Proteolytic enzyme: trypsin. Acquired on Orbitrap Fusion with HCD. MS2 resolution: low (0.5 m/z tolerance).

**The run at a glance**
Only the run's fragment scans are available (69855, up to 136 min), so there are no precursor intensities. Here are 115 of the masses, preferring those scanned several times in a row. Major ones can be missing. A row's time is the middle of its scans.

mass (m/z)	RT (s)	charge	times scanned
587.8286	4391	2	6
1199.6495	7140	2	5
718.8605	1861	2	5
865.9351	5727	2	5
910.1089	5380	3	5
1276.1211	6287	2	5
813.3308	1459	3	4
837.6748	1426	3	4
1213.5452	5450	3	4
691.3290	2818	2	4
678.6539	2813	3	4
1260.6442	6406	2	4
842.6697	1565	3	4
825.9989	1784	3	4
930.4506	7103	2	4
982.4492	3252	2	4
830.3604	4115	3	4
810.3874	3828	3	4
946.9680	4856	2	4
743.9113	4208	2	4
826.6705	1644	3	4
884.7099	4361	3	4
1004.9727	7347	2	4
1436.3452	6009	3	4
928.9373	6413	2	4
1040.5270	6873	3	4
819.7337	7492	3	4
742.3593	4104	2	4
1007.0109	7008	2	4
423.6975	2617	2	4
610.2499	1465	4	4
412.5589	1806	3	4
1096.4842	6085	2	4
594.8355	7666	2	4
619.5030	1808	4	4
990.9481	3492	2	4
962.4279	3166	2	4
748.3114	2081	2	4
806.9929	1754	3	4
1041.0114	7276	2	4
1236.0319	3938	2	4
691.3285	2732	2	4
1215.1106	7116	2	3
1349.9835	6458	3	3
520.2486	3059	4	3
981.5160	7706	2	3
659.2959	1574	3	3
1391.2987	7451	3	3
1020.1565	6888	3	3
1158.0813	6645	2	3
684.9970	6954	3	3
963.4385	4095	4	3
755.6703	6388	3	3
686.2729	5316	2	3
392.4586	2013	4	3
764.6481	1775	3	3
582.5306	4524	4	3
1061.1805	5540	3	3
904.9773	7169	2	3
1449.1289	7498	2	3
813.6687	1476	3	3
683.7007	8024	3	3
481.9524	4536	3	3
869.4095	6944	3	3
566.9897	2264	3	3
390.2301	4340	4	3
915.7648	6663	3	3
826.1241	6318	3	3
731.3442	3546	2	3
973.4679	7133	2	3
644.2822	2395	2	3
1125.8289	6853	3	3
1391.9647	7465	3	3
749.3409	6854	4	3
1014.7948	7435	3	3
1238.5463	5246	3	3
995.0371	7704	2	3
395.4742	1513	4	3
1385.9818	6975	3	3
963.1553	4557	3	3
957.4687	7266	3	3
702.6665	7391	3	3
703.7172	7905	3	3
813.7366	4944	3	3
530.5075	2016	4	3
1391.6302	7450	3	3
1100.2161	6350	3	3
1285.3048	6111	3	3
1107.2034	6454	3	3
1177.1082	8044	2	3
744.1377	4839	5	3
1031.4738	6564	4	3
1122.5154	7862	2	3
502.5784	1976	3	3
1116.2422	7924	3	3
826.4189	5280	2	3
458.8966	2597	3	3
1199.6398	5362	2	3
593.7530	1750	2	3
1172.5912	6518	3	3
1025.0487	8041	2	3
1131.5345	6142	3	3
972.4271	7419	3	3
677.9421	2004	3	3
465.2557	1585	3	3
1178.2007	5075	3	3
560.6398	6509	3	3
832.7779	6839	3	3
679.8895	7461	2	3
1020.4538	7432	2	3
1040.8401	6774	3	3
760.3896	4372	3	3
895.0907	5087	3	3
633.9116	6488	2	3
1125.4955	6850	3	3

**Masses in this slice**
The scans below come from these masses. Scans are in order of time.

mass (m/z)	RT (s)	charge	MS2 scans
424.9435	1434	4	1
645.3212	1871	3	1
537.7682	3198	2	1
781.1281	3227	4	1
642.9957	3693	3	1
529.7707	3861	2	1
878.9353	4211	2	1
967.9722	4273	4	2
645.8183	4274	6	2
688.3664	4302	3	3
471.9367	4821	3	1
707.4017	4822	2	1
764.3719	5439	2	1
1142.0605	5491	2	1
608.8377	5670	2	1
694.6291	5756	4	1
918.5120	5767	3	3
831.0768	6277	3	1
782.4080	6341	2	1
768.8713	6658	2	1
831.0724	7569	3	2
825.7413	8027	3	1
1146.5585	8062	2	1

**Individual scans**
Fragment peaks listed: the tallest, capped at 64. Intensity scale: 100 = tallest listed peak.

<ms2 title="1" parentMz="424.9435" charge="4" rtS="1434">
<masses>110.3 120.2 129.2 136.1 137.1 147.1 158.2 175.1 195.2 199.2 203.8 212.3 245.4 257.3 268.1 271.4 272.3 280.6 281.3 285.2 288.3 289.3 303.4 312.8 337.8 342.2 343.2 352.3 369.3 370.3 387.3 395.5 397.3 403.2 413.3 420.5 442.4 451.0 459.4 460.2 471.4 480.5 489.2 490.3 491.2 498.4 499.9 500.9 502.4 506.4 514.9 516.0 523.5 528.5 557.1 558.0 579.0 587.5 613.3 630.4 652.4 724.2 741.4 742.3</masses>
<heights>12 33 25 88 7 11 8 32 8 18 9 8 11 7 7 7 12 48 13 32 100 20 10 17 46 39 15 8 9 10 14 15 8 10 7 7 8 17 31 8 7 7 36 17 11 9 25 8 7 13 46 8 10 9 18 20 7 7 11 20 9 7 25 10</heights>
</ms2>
Best match: FHGM(ox)YQQDDRDIR, probability 99%
Peak annotations: 120.2 = imm(F) | 136.1 = imm(Y) | 158.2 = y1-NH3 | 175.1 = y1 | 245.4 = b4 2+ | 257.3 = a2 | 285.2 = b2 | 288.3 = y2 | 337.8 = y5 2+ | 342.2 = b3 | 395.5 = y6 2+ | 403.2 = y3 | 420.5 = prec-H2O 4+ | 459.4 = y7 2+ | 489.2 = b4 | 523.5 = y8 2+ | 652.4 = b5

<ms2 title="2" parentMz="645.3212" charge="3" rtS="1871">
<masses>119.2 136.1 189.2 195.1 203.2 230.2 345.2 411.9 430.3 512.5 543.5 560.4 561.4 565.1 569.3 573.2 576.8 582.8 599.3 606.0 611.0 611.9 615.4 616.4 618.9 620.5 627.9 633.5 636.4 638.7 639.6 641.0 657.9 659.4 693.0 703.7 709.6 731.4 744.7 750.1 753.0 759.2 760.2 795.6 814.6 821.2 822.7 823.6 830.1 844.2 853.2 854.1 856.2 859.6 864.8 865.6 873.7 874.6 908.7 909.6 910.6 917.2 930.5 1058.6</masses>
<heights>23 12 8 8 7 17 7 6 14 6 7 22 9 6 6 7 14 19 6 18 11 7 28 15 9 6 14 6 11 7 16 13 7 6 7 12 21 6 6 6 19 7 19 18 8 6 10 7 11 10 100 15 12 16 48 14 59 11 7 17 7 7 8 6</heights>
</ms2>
Best match: TQDATHGNSLSHRVPGSIG, probability 99%
Peak annotations: 189.2 = y2 | 230.2 = b2 | 345.2 = b3 | 430.3 = y5 | 582.8 = b17 3+ | 636.4 = b6-H2O | 639.6 = prec-H2O 3+ | 641.0 = y13 2+ | 703.7 = b13 2+ | 709.6 = y14 2+ | 753.0 = b14 2+ | 760.2 = y15 2+ | 795.6 = y16 2+ | 822.7 = y8 | 830.1 = b16 2+ | 844.2 = y17-H2O 2+ | 853.2 = y17 2+ | 864.8 = b17-H2O 2+ | 873.7 = b17 2+ | 909.6 = y9 | 910.6 = y9 13C | 917.2 = y18 2+

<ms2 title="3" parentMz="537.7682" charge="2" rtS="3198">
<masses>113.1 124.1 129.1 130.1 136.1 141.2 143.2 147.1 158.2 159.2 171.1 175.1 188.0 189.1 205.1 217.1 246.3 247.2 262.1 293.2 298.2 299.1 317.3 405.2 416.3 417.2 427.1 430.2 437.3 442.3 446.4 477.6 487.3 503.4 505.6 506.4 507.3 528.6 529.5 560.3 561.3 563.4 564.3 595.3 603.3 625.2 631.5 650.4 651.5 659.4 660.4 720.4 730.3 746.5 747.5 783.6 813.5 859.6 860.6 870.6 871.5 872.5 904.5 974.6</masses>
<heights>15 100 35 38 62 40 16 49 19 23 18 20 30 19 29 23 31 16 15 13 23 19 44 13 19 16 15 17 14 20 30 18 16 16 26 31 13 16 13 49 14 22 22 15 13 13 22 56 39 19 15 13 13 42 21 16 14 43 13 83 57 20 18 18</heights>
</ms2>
Best match: GM(ox)GYSFVAVK, probability 99%
Peak annotations: 129.1 = y1-H2O | 130.1 = y1-NH3 | 136.1 = imm(Y) | 147.1 = y1 | 205.1 = b2 | 246.3 = y2 | 262.1 = b3 | 317.3 = y3 | 416.3 = y4 | 563.4 = y5 | 650.4 = y6 | 659.4 = b6 | 813.5 = y7 | 870.6 = y8 | 871.5 = y8 13C

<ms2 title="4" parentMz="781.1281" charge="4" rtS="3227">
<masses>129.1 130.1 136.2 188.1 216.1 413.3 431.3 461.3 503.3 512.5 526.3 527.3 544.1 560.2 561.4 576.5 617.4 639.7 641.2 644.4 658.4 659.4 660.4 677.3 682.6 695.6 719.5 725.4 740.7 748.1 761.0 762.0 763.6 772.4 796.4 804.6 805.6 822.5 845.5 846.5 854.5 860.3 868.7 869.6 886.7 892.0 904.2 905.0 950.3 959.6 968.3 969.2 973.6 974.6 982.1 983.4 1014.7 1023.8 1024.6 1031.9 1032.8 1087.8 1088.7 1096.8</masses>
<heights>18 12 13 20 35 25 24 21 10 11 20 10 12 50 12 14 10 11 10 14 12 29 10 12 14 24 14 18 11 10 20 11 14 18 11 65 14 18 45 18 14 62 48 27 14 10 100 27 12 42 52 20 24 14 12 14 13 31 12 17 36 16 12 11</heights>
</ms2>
Best match: NTNTINN(deam)GTQQQAQSMTTTIKPGDDWKK, probability 45% / NTNTIN(deam)NGTQQQAQSMTTTIKPGDDWKK, probability 15% / NTNTINNGTQQQAQ(deam)SMTTTIKPGDDWKK, probability 10% / NTNTINNGTQQQ(deam)AQSMTTTIKPGDDWKK, probability 10%
Peak annotations (first sequence): 129.1 = y1-H2O | 188.1 = a2 | 216.1 = b2 | 431.3 = b4 | 461.3 = y3 | 526.3 = b5-H2O | 576.5 = y4 | 658.4 = b6 | 695.6 = y12 2+ | 761.0 = y13 2+ | 804.6 = y14 2+ | 845.5 = y7 | 846.5 = y7 13C | 860.3 = y23 3+ | 868.7 = y15 2+ | 904.2 = y16 2+ | 968.3 = y17 2+ or b18 2+ | 973.6 = y8 | 974.6 = y8 13C

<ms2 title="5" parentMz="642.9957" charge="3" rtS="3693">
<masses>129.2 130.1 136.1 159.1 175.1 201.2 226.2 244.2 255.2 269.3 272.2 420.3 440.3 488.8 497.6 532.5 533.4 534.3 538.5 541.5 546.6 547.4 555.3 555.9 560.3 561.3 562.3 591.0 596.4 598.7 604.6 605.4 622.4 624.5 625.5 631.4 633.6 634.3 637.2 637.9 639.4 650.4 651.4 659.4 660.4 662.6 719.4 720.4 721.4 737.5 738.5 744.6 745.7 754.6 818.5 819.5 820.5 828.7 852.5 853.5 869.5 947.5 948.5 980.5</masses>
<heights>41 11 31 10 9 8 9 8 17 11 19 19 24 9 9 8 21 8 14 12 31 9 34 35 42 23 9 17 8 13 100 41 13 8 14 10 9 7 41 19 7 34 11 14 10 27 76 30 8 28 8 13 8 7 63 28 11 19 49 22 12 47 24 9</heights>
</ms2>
Best match: DRPAPISDKEVDAIMNR, probability 99%
Peak annotations: 175.1 = y1 | 244.2 = a2 | 255.2 = b2-NH3 | 269.3 = b5 2+ | 272.2 = b2 | 420.3 = y3 | 440.3 = b4 | 533.4 = y4 | 534.3 = y4 13C | 538.5 = y9 2+ | 555.3 = b10 2+ | 604.6 = b11 2+ or y16 3+ | 622.4 = a6 | 637.2 = prec-H2O 3+ | 639.4 = y11 2+ | 650.4 = b6 | 651.4 = b6 13C | 662.6 = b12 2+ | 719.4 = y6 | 737.5 = b7 | 738.5 = b7 13C | 744.6 = y13 2+ | 754.6 = b14 2+ | 818.5 = y7 | 819.5 = y7 13C | 828.7 = y15 2+ | 852.5 = b8 | 853.5 = b8 13C | 947.5 = y8 | 948.5 = y8 13C | 980.5 = b9

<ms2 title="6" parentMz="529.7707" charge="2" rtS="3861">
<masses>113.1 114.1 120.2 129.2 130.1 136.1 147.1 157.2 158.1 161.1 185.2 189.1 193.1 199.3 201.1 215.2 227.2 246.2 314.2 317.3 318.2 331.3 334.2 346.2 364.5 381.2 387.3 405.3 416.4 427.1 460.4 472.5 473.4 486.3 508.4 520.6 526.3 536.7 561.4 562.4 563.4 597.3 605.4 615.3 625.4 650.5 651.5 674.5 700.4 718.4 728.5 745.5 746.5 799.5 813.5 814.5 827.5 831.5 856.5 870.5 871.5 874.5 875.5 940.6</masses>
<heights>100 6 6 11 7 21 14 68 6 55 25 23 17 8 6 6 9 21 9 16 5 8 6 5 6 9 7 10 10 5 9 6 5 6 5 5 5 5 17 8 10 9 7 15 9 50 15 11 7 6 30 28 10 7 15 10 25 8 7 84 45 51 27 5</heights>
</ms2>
Against scan 3, the neutral mass is about 15.99 Da lighter. The peaks in common include scan 3's y1, y3, y4, y5, y6, y7 and y8. Shifted by that mass: that scan's b2 to 189.1.
Best match: GMGYSFVAVK, probability 99%
Peak annotations: 120.2 = imm(F) | 129.2 = y1-H2O | 136.1 = imm(Y) | 147.1 = y1 | 161.1 = a2 | 189.1 = b2 | 246.2 = b3 or y2 | 317.3 = y3 | 381.2 = a4 | 416.4 = y4 | 563.4 = y5 | 615.3 = a6 | 625.4 = b6-H2O | 650.5 = y6 | 651.5 = y6 13C | 813.5 = y7 | 814.5 = y7 13C | 870.5 = y8 | 871.5 = y8 13C

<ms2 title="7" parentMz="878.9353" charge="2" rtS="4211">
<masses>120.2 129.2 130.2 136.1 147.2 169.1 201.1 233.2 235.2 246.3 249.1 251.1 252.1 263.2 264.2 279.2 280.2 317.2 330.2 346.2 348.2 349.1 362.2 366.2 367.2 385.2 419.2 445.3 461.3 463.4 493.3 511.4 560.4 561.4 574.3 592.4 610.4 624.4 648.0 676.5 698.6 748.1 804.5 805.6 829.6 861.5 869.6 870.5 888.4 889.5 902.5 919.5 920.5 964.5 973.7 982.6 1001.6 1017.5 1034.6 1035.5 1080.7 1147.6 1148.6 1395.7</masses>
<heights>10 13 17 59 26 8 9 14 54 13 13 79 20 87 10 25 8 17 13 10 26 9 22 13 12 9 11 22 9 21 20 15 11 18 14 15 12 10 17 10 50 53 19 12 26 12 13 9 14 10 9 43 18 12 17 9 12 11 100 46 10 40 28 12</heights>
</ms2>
Best match: VYVTFLN(deam)DKDEDAVK, probability 95%
Peak annotations: 120.2 = imm(F) | 129.2 = y1-H2O | 130.2 = y1-NH3 | 136.1 = imm(Y) | 147.2 = y1 | 235.2 = a2 | 246.3 = y2 | 263.2 = b2 | 317.2 = y3 | 362.2 = b3 | 445.3 = b4-H2O | 463.4 = b4 | 561.4 = y5 | 574.3 = y10 2+ | 592.4 = b5-H2O | 610.4 = b5 | 648.0 = y11 2+ | 676.5 = y6 | 698.6 = y12 2+ | 748.1 = y13 2+ | 804.5 = y7 | 805.6 = y7 13C | 829.6 = y14 2+ | 902.5 = y8-NH3 | 919.5 = y8 | 920.5 = y8 13C | 1017.5 = y9-NH3 | 1034.6 = y9 | 1035.5 = y9 13C | 1147.6 = y10 | 1148.6 = y10 13C | 1395.7 = y12

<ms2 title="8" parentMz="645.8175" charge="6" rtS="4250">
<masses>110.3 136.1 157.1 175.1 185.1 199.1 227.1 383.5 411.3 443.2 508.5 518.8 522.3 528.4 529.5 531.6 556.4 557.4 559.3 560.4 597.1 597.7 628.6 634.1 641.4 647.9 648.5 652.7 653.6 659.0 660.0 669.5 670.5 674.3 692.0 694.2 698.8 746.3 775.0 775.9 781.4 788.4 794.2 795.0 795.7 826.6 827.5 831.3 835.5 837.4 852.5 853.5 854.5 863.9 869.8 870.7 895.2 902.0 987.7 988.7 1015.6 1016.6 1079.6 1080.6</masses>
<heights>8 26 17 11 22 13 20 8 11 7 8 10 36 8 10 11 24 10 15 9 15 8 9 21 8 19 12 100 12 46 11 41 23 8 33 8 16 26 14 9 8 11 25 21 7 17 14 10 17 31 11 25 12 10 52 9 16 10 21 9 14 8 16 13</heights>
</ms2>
Best match: SFAHLLPSPEPSPEGSYVGQHSQGLGGHYADSYLKR as its M+1 isotope, probability 75% / SFAHLLPSPEPSPEGSYVGQHSQ(deam)GLGGHYADSYLKR, probability 5% / SFAHLLPSPEPSPEGSYVGQ(deam)HSQGLGGHYADSYLKR, probability 5%
Peak annotations (first sequence): 110.3 = imm(H) | 136.1 = imm(Y) | 157.1 = y1-H2O | 175.1 = y1 | 443.2 = b4 | 508.5 = y8 2+ | 528.4 = a5 | 556.4 = b5 | 557.4 = b5 13C | 634.1 = y11 2+ | 641.4 = a6 | 648.5 = y5-H2O | 659.0 = y18 3+ | 669.5 = b6 | 670.5 = b6 13C | 692.0 = y19 3+ | 746.3 = y20 3+ | 781.4 = y6 | 794.2 = y22 3+ | 826.6 = y15 2+ | 835.5 = b8-H2O or y7-NH3 | 837.4 = y23 3+ | 852.5 = y7 | 853.5 = b8 | 854.5 = b8 13C | 869.8 = y24 3+ | 895.2 = y16 2+ | 987.7 = y18 2+ | 1015.6 = y8 | 1016.6 = y8 13C | 1079.6 = b10 | 1080.6 = b10 13C

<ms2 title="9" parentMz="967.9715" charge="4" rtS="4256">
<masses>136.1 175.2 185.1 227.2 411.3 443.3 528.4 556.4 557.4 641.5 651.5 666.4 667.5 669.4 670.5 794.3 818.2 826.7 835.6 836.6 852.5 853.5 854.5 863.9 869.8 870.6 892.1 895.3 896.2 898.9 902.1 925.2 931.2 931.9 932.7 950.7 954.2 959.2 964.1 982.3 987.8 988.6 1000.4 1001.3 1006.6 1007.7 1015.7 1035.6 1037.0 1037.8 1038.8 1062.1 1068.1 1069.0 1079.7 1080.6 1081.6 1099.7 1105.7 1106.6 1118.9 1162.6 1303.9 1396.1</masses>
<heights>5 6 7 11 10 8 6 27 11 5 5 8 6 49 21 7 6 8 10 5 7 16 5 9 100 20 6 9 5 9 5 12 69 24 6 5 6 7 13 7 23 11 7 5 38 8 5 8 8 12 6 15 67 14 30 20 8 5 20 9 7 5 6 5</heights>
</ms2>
Best match: SFAHLLPSPEPSPEGSYVGQHSQGLGGHYADSYLKR, probability 99%
Peak annotations: 136.1 = imm(Y) | 175.2 = y1 | 443.3 = b4 | 528.4 = a5 | 556.4 = b5 | 557.4 = b5 13C | 641.5 = a6 | 651.5 = b6-H2O | 666.4 = y5 | 669.4 = b6 | 670.5 = b6 13C | 794.3 = y22 3+ | 826.7 = y15 2+ | 835.6 = b8-H2O or y7-NH3 | 852.5 = y7 | 853.5 = b8 | 854.5 = b8 13C | 869.8 = y24 3+ | 895.3 = y16 2+ | 898.9 = b17 2+ or y25 3+ | 931.2 = y26 3+ | 950.7 = b9 | 959.2 = y17 2+ | 987.8 = y18 2+ | 1006.6 = b29 3+ or y28 3+ | 1015.7 = y8 | 1037.0 = y19 2+ | 1079.7 = b10 | 1080.6 = b10 13C | 1105.7 = y31 3+ | 1118.9 = y20 2+ | 1303.9 = y24 2+

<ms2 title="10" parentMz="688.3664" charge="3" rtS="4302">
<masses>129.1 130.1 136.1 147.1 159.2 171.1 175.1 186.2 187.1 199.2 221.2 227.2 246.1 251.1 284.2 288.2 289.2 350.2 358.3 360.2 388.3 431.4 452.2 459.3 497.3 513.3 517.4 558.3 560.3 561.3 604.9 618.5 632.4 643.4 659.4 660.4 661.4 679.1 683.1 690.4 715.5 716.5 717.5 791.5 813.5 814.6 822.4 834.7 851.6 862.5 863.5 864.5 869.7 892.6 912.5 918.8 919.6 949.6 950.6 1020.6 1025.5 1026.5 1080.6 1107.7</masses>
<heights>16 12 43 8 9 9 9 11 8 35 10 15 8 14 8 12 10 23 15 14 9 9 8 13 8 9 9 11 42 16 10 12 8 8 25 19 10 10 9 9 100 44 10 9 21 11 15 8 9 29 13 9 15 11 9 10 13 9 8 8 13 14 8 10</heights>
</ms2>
Best match: KIIVACGGAVATSTMAAEEIK, probability 90%
Peak annotations: 129.1 = y1-H2O | 147.1 = y1 | 643.4 = y6-NH3 | 791.5 = y7 | 813.5 = b9 | 814.6 = b9 13C | 892.6 = y8 | 912.5 = b10 | 1080.6 = y10

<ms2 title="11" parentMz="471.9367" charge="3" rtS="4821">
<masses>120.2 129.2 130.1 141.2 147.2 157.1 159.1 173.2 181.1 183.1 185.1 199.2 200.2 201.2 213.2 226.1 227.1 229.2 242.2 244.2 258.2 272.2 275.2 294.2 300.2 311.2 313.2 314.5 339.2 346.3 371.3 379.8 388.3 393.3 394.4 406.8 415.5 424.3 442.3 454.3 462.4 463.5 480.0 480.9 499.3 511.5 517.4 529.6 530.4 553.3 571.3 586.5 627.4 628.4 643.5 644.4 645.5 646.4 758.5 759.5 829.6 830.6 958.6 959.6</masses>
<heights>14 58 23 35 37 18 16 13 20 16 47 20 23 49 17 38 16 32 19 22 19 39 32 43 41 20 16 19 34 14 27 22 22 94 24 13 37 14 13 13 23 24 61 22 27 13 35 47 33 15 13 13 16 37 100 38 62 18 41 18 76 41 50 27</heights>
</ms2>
Best match: ENLVEALQELKK, probability 99%
Peak annotations: 129.2 = y1-H2O | 147.2 = y1 | 226.1 = b2-H2O | 244.2 = b2 | 275.2 = y2 | 339.2 = b3-H2O | 379.8 = y6 2+ | 388.3 = y3 | 415.5 = y7 2+ | 480.0 = y8 2+ | 517.4 = y4 | 529.6 = y9 2+ | 627.4 = y5-H2O | 645.5 = y5 | 646.4 = y5 13C | 758.5 = y6 | 759.5 = y6 13C | 829.6 = y7 | 830.6 = y7 13C | 958.6 = y8 | 959.6 = y8 13C

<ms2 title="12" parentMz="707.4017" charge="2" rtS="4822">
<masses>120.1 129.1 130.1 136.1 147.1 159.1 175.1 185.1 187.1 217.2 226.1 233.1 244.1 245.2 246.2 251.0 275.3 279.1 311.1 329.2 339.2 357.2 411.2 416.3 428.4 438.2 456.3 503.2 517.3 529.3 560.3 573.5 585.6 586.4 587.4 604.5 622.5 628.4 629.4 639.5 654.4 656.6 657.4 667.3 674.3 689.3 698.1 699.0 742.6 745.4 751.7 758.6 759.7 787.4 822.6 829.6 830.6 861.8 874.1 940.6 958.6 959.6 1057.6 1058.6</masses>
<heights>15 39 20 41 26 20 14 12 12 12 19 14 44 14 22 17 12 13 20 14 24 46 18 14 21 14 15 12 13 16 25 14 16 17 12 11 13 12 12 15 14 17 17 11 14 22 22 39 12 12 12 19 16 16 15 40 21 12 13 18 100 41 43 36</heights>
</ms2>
The same neutral mass as scan 11, at another charge and at about the same time. Shared peaks include scan 11's b2, y1, y2, y4, y6, y7 and y8.
Best match: ENLVEALQELKK, probability 99%
Peak annotations: 129.1 = y1-H2O | 147.1 = y1 | 226.1 = b2-H2O | 244.1 = b2 | 275.3 = y2 | 329.2 = a3 | 339.2 = b3-H2O | 357.2 = b3 | 438.2 = b4-H2O | 456.3 = b4 | 517.3 = y4 | 628.4 = y5-NH3 or a6 | 758.6 = y6 | 829.6 = y7 | 830.6 = y7 13C | 940.6 = y8-H2O | 958.6 = y8 | 959.6 = y8 13C | 1057.6 = y9 | 1058.6 = y9 13C

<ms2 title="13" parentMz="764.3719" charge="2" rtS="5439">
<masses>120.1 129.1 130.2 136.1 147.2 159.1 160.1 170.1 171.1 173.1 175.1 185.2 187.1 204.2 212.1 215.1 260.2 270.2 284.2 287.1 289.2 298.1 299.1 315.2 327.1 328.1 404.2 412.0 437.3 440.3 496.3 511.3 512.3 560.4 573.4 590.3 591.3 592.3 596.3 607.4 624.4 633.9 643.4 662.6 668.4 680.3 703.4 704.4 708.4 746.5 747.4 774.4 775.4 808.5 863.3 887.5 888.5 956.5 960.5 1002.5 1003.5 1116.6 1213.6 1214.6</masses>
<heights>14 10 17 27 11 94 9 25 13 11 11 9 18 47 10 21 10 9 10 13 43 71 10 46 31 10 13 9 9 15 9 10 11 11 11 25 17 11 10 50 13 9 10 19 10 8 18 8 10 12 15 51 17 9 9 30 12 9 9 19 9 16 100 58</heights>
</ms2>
Best match: WQPNDIAIWDNR, probability 99%
Peak annotations: 175.1 = y1 | 287.1 = a2 | 289.2 = y2 | 298.1 = b2-NH3 | 315.2 = b2 | 404.2 = y3 | 590.3 = y4 | 607.4 = y10 2+ | 624.4 = b5-NH3 | 703.4 = y5 | 704.4 = y5 13C | 774.4 = y6 | 775.4 = y6 13C | 808.5 = b7-NH3 | 887.5 = y7 | 888.5 = y7 13C | 1002.5 = y8 | 1003.5 = y8 13C | 1116.6 = y9 | 1213.6 = y10 | 1214.6 = y10 13C

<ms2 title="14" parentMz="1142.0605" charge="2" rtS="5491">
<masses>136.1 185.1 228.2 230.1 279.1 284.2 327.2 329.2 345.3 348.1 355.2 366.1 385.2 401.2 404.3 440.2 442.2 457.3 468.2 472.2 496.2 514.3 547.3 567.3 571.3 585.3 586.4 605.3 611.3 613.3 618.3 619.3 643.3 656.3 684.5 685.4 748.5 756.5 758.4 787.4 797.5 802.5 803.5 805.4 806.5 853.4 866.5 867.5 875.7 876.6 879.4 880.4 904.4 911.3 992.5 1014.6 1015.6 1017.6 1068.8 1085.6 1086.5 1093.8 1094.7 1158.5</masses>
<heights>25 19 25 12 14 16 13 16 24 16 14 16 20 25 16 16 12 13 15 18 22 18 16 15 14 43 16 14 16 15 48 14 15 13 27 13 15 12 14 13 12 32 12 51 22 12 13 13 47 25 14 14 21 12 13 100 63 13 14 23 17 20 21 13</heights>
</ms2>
Best match: LAVADDVIDNN(deam)GAPDAIASDVAR, probability 70% / LAVADDVIDN(deam)NGAPDAIASDVAR, probability 20%
Peak annotations (first sequence): 185.1 = b2 | 228.2 = y2-H2O | 284.2 = b3 | 345.3 = y3 | 355.2 = b4 | 442.2 = a5 or y4-H2O | 547.3 = y5 | 567.3 = b6-H2O | 585.3 = b6 | 586.4 = b6 13C | 618.3 = y6 | 619.3 = y6 13C | 656.3 = a7 | 684.5 = b7 | 685.4 = b7 13C | 797.5 = b8 | 802.5 = y8 | 803.5 = y8 13C | 1014.6 = y10 | 1015.6 = y10 13C | 1085.6 = y11 | 1086.5 = y11 13C

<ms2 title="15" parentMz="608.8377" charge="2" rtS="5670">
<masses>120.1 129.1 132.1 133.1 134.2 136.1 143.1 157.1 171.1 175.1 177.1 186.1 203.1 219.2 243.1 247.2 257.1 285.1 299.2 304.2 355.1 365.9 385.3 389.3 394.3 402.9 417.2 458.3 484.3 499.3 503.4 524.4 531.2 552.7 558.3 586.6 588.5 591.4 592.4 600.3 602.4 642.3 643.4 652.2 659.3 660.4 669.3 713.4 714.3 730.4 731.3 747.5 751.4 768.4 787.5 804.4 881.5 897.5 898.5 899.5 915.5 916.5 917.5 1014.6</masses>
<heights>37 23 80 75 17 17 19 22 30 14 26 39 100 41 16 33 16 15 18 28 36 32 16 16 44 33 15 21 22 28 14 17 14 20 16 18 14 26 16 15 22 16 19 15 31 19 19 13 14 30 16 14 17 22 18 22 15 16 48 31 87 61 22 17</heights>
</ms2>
Best match: FVGINQAGQVAL, probability 99%
Peak annotations: 132.1 = y1 | 203.1 = y2 | 219.2 = a2 | 247.2 = b2 | 304.2 = b3 | 389.3 = a4 | 417.2 = b4 | 503.4 = a5 | 531.2 = b5 | 558.3 = y6 | 642.3 = b6-NH3 | 659.3 = b6 | 713.4 = b7-NH3 | 730.4 = b7 | 731.3 = b7 13C | 787.5 = b8 | 897.5 = b9-H2O | 898.5 = b9-NH3 | 899.5 = b9-NH3 13C | 915.5 = b9 | 916.5 = b9 13C | 1014.6 = b10

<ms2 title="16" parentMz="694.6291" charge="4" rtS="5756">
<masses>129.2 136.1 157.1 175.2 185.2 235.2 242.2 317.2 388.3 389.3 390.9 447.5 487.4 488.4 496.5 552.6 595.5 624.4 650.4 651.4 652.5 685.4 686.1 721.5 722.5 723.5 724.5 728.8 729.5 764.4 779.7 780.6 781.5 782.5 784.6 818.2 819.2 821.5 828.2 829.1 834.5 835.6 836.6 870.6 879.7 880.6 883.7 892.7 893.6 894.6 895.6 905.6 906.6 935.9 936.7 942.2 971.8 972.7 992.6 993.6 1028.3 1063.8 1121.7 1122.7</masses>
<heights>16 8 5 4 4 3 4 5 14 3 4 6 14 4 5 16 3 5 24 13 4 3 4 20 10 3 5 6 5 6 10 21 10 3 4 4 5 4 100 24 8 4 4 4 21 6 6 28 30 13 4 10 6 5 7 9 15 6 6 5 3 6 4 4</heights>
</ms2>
Best match: unknown

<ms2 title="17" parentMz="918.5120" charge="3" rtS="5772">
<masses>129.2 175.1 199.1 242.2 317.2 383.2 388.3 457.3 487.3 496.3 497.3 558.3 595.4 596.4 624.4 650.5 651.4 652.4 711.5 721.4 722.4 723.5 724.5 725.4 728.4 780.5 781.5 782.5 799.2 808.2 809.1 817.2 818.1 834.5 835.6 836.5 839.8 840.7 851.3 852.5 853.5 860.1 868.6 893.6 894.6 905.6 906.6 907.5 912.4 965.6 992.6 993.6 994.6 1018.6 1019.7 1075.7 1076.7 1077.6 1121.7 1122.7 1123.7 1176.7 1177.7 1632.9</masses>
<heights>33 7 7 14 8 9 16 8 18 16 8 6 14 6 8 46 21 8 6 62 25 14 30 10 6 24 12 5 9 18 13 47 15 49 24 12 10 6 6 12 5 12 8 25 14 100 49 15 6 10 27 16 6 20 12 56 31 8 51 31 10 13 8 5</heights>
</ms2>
Best match: GVLKPGVELVEPTSGNTGIALAYVAAAR, probability 99%
Peak annotations: 129.2 = a2 | 175.1 = y1 | 242.2 = a3 | 317.2 = y3 | 388.3 = y4 | 487.3 = y5 | 650.5 = y6 | 721.4 = y7 | 722.4 = y7 13C | 780.5 = b8 | 781.5 = b8 13C | 808.2 = y17-H2O 2+ | 817.2 = y17 2+ | 834.5 = y8 | 835.6 = y8 13C | 839.8 = b17 2+ | 868.6 = b18 2+ | 893.6 = b9 | 894.6 = b9 13C | 905.6 = y9 | 906.6 = y9 13C | 992.6 = b10 | 993.6 = b10 13C | 1018.6 = y10 | 1019.7 = y10 13C | 1075.7 = y11 | 1076.7 = y11 13C | 1121.7 = b11 | 1122.7 = b11 13C | 1176.7 = y12 | 1177.7 = y12 13C | 1632.9 = y17

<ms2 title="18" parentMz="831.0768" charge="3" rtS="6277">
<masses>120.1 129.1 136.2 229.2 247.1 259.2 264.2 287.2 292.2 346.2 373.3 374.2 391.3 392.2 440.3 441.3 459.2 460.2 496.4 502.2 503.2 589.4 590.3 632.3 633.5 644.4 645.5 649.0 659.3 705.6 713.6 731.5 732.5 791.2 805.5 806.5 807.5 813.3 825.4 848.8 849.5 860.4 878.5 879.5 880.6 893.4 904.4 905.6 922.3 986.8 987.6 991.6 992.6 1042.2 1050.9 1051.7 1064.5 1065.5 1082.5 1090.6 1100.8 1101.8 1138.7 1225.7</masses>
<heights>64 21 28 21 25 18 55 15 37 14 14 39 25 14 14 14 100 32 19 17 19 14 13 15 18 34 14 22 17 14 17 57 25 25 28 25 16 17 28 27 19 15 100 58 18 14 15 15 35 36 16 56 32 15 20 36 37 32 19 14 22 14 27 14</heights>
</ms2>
Best match: QYVEEFDGNIASFIFSGKPGTGK, probability 99%
Peak annotations: 120.1 = imm(F) | 129.1 = y1-H2O | 136.2 = imm(Y) | 264.2 = a2 | 292.2 = b2 | 373.3 = b3-H2O | 374.2 = b3-NH3 | 391.3 = b3 | 459.2 = y5 | 460.2 = y5 13C | 496.4 = y10 2+ | 502.2 = b4-H2O | 503.2 = b4-NH3 | 632.3 = b5-NH3 | 644.4 = y7 | 645.5 = y7 13C | 649.0 = y13 2+ | 705.6 = y14 2+ | 731.5 = y8 | 732.5 = y8 13C | 791.2 = y16 2+ | 825.4 = prec-H2O 3+ | 848.8 = y17 2+ | 878.5 = y9 | 879.5 = y9 13C | 893.4 = b7-H2O | 922.3 = y18 2+ | 986.8 = y19 2+ | 991.6 = y10 | 992.6 = y10 13C | 1042.2 = y20-H2O 2+ | 1064.5 = b9-H2O | 1082.5 = b9 | 1100.8 = y21 2+ | 1138.7 = y11 | 1225.7 = y12

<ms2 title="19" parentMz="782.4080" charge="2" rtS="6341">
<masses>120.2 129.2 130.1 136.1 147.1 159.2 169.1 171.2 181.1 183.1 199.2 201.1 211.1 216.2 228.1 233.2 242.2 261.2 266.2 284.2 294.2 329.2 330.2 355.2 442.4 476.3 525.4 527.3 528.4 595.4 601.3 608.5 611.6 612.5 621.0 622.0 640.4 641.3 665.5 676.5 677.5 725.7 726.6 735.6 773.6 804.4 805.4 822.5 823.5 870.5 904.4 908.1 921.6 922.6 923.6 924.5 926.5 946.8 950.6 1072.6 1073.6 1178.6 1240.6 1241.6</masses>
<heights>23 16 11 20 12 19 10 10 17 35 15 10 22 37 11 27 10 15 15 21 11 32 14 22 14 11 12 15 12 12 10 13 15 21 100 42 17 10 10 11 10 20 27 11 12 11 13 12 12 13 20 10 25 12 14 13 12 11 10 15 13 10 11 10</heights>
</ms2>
Best match: LPLPASDDDDLKHK, probability 99%
Peak annotations: 129.2 = y1-H2O | 147.1 = y1 | 183.1 = a2 | 211.1 = b2 | 266.2 = y2-H2O | 284.2 = y2 | 525.4 = y4 | 621.0 = y11 2+ | 640.4 = y5 | 676.5 = b7-H2O | 773.6 = prec-H2O 2+ | 870.5 = y7 | 1072.6 = y9 | 1240.6 = y11 | 1241.6 = y11 13C

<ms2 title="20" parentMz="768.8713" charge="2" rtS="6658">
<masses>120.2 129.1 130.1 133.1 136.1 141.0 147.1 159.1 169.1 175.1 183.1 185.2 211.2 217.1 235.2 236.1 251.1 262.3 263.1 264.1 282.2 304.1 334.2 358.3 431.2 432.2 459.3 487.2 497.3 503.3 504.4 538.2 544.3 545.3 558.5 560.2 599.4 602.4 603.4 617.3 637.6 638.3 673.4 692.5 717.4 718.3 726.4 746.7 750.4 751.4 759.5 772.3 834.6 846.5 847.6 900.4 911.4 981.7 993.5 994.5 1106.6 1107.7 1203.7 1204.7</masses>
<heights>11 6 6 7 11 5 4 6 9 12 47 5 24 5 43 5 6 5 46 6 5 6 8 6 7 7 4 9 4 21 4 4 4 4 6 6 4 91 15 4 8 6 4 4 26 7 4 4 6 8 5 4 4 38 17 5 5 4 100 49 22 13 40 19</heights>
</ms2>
Best match: N(deam)FAPIFEDVAQER, probability 98%
Peak annotations: 120.2 = imm(F) | 175.1 = y1 | 235.2 = a2 | 263.1 = b2 | 304.1 = y2 | 334.2 = b3 | 431.2 = b4 | 432.2 = y3 | 497.3 = y8 2+ | 503.3 = y4 | 504.4 = y4 13C | 544.3 = b5 | 602.4 = y5 | 603.4 = y5 13C | 673.4 = b6-H2O | 717.4 = y6 | 718.3 = y6 13C | 846.5 = y7 | 847.6 = y7 13C | 993.5 = y8 | 994.5 = y8 13C | 1106.6 = y9 | 1107.7 = y9 13C | 1203.7 = y10 | 1204.7 = y10 13C

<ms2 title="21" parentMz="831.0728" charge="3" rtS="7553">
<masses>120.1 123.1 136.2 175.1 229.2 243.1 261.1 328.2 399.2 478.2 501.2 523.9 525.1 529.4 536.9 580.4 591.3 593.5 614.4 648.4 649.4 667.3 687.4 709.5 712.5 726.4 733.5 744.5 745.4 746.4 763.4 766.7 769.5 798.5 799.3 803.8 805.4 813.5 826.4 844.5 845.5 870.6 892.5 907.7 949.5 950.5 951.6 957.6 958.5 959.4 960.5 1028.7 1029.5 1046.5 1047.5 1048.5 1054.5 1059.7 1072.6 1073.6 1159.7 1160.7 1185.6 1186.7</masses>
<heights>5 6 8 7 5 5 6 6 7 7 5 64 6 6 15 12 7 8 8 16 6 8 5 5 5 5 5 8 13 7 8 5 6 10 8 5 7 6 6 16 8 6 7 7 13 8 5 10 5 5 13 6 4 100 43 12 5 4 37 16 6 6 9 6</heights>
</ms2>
Best match: ESFHLMVLDLM[+15.9949]LPGEDGLSICR, probability 90%
Peak annotations: 120.1 = imm(F) | 175.1 = y1 | 261.1 = y2-NH3 | 478.2 = y4 | 501.2 = b4 | 523.9 = y10 2+ | 536.9 = b9 2+ | 580.4 = y11 2+ | 591.3 = y5 | 593.5 = b10 2+ | 614.4 = b5 | 648.4 = y6 | 649.4 = y6 13C | 667.3 = b11 2+ | 745.4 = b6 | 763.4 = y7 | 826.4 = b7-H2O | 844.5 = b7 | 845.5 = b7 13C | 892.5 = y8 | 949.5 = y9 | 950.5 = y9 13C | 957.6 = b8 | 958.5 = b8 13C | 1046.5 = y10 | 1047.5 = y10 13C | 1054.5 = b9-H2O | 1072.6 = b9 | 1073.6 = b9 13C | 1159.7 = y11 | 1185.6 = b10 | 1186.7 = b10 13C

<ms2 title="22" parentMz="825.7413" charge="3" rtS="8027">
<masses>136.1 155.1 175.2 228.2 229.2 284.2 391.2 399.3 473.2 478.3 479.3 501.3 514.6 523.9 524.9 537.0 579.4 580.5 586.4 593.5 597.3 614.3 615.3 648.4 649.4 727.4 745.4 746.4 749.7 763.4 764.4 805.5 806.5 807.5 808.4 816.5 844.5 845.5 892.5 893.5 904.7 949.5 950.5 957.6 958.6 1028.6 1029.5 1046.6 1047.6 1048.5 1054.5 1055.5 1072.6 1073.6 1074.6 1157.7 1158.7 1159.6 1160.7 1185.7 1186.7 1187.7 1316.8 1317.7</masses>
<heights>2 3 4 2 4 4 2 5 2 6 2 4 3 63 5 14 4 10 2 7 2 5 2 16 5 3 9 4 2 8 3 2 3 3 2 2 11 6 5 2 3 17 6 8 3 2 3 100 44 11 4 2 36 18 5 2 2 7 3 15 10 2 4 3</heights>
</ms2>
Against scan 21, the neutral mass is about 15.99 Da lighter. The peaks in common include that scan's y6, y7, y8, y9, y10, y10 2+, y11 and y11 2+.
Best match: ESFHLMVLDLMLPGEDGLSICR, probability 90%
Peak annotations: 175.2 = y1 | 391.2 = y3 | 478.3 = y4 | 501.3 = b4 | 523.9 = y10 2+ | 537.0 = b9 2+ | 580.5 = y11 2+ | 586.4 = a5 | 593.5 = b10 2+ | 614.3 = b5 | 615.3 = b5 13C | 648.4 = y6 | 649.4 = y6 13C | 727.4 = b6-H2O | 745.4 = b6 | 746.4 = b6 13C | 763.4 = y7 | 764.4 = y7 13C | 807.5 = y15-H2O 2+ | 844.5 = b7 | 845.5 = b7 13C | 892.5 = y8 | 893.5 = y8 13C | 949.5 = y9 | 950.5 = y9 13C | 957.6 = b8 | 958.6 = b8 13C | 1028.6 = y10-H2O | 1029.5 = y10-NH3 | 1046.6 = y10 | 1047.6 = y10 13C | 1054.5 = b9-H2O | 1055.5 = b9-H2O 13C | 1072.6 = b9 | 1073.6 = b9 13C | 1157.7 = a10 | 1159.6 = y11 | 1160.7 = y11 13C | 1185.7 = b10 | 1186.7 = b10 13C | 1316.8 = b11 | 1317.7 = b11 13C

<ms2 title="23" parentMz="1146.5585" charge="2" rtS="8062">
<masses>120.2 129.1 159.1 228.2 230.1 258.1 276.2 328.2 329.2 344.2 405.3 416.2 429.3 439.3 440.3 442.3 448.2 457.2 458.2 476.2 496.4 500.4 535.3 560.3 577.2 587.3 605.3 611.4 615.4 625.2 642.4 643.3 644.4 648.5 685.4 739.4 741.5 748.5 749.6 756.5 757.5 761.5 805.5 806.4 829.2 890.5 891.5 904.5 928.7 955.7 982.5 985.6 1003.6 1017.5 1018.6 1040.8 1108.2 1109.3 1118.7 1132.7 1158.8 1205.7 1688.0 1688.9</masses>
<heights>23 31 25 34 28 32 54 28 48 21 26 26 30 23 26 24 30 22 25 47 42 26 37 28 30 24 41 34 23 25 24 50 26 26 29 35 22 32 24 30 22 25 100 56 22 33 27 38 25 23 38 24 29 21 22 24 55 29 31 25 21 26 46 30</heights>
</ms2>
Best match: AGEFAEPICELELELLSGDTR, probability 90%
Peak annotations: 120.2 = imm(F) | 129.1 = b2 | 230.1 = a3 | 258.1 = b3 | 276.2 = y2 | 405.3 = b4 | 448.2 = y4 | 458.2 = b5-H2O | 476.2 = b5 | 535.3 = y5 | 577.2 = a6 | 587.3 = b6-H2O | 605.3 = b6 | 648.5 = y6 | 739.4 = y13 2+ | 761.5 = y7 | 890.5 = y8 | 985.6 = y9-H2O | 1003.6 = y9 | 1132.7 = y10 | 1688.0 = y15 | 1688.9 = y15 13C

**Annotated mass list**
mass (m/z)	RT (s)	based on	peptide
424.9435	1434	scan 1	FHGM(ox)YQQDDRDIR
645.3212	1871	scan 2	TQDATHGNSLSHRVPGSIG
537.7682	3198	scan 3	GM(ox)GYSFVAVK
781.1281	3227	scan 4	NTNTINN(deam)GTQQQAQSMTTTIKPGDDWKK (site uncertain)
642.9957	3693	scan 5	DRPAPISDKEVDAIMNR
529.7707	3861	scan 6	GMGYSFVAVK
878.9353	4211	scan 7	VYVTFLN(deam)DKDEDAVK
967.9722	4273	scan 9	SFAHLLPSPEPSPEGSYVGQHSQGLGGHYADSYLKR
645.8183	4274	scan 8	SFAHLLPSPEPSPEGSYVGQHSQGLGGHYADSYLKR as its M+1 isotope (modification uncertain)
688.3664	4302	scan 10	KIIVACGGAVATSTMAAEEIK
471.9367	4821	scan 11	ENLVEALQELKK
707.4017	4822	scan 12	ENLVEALQELKK
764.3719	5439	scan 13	WQPNDIAIWDNR
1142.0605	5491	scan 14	LAVADDVIDNN(deam)GAPDAIASDVAR (site uncertain)
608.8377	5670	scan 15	FVGINQAGQVAL
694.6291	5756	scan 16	no label
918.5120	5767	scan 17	GVLKPGVELVEPTSGNTGIALAYVAAAR
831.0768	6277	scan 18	QYVEEFDGNIASFIFSGKPGTGK
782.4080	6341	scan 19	LPLPASDDDDLKHK
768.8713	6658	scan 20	N(deam)FAPIFEDVAQER
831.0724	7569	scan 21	ESFHLMVLDLM[+15.9949]LPGEDGLSICR
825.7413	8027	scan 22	ESFHLMVLDLMLPGEDGLSICR
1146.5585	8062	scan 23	AGEFAEPICELELELLSGDTR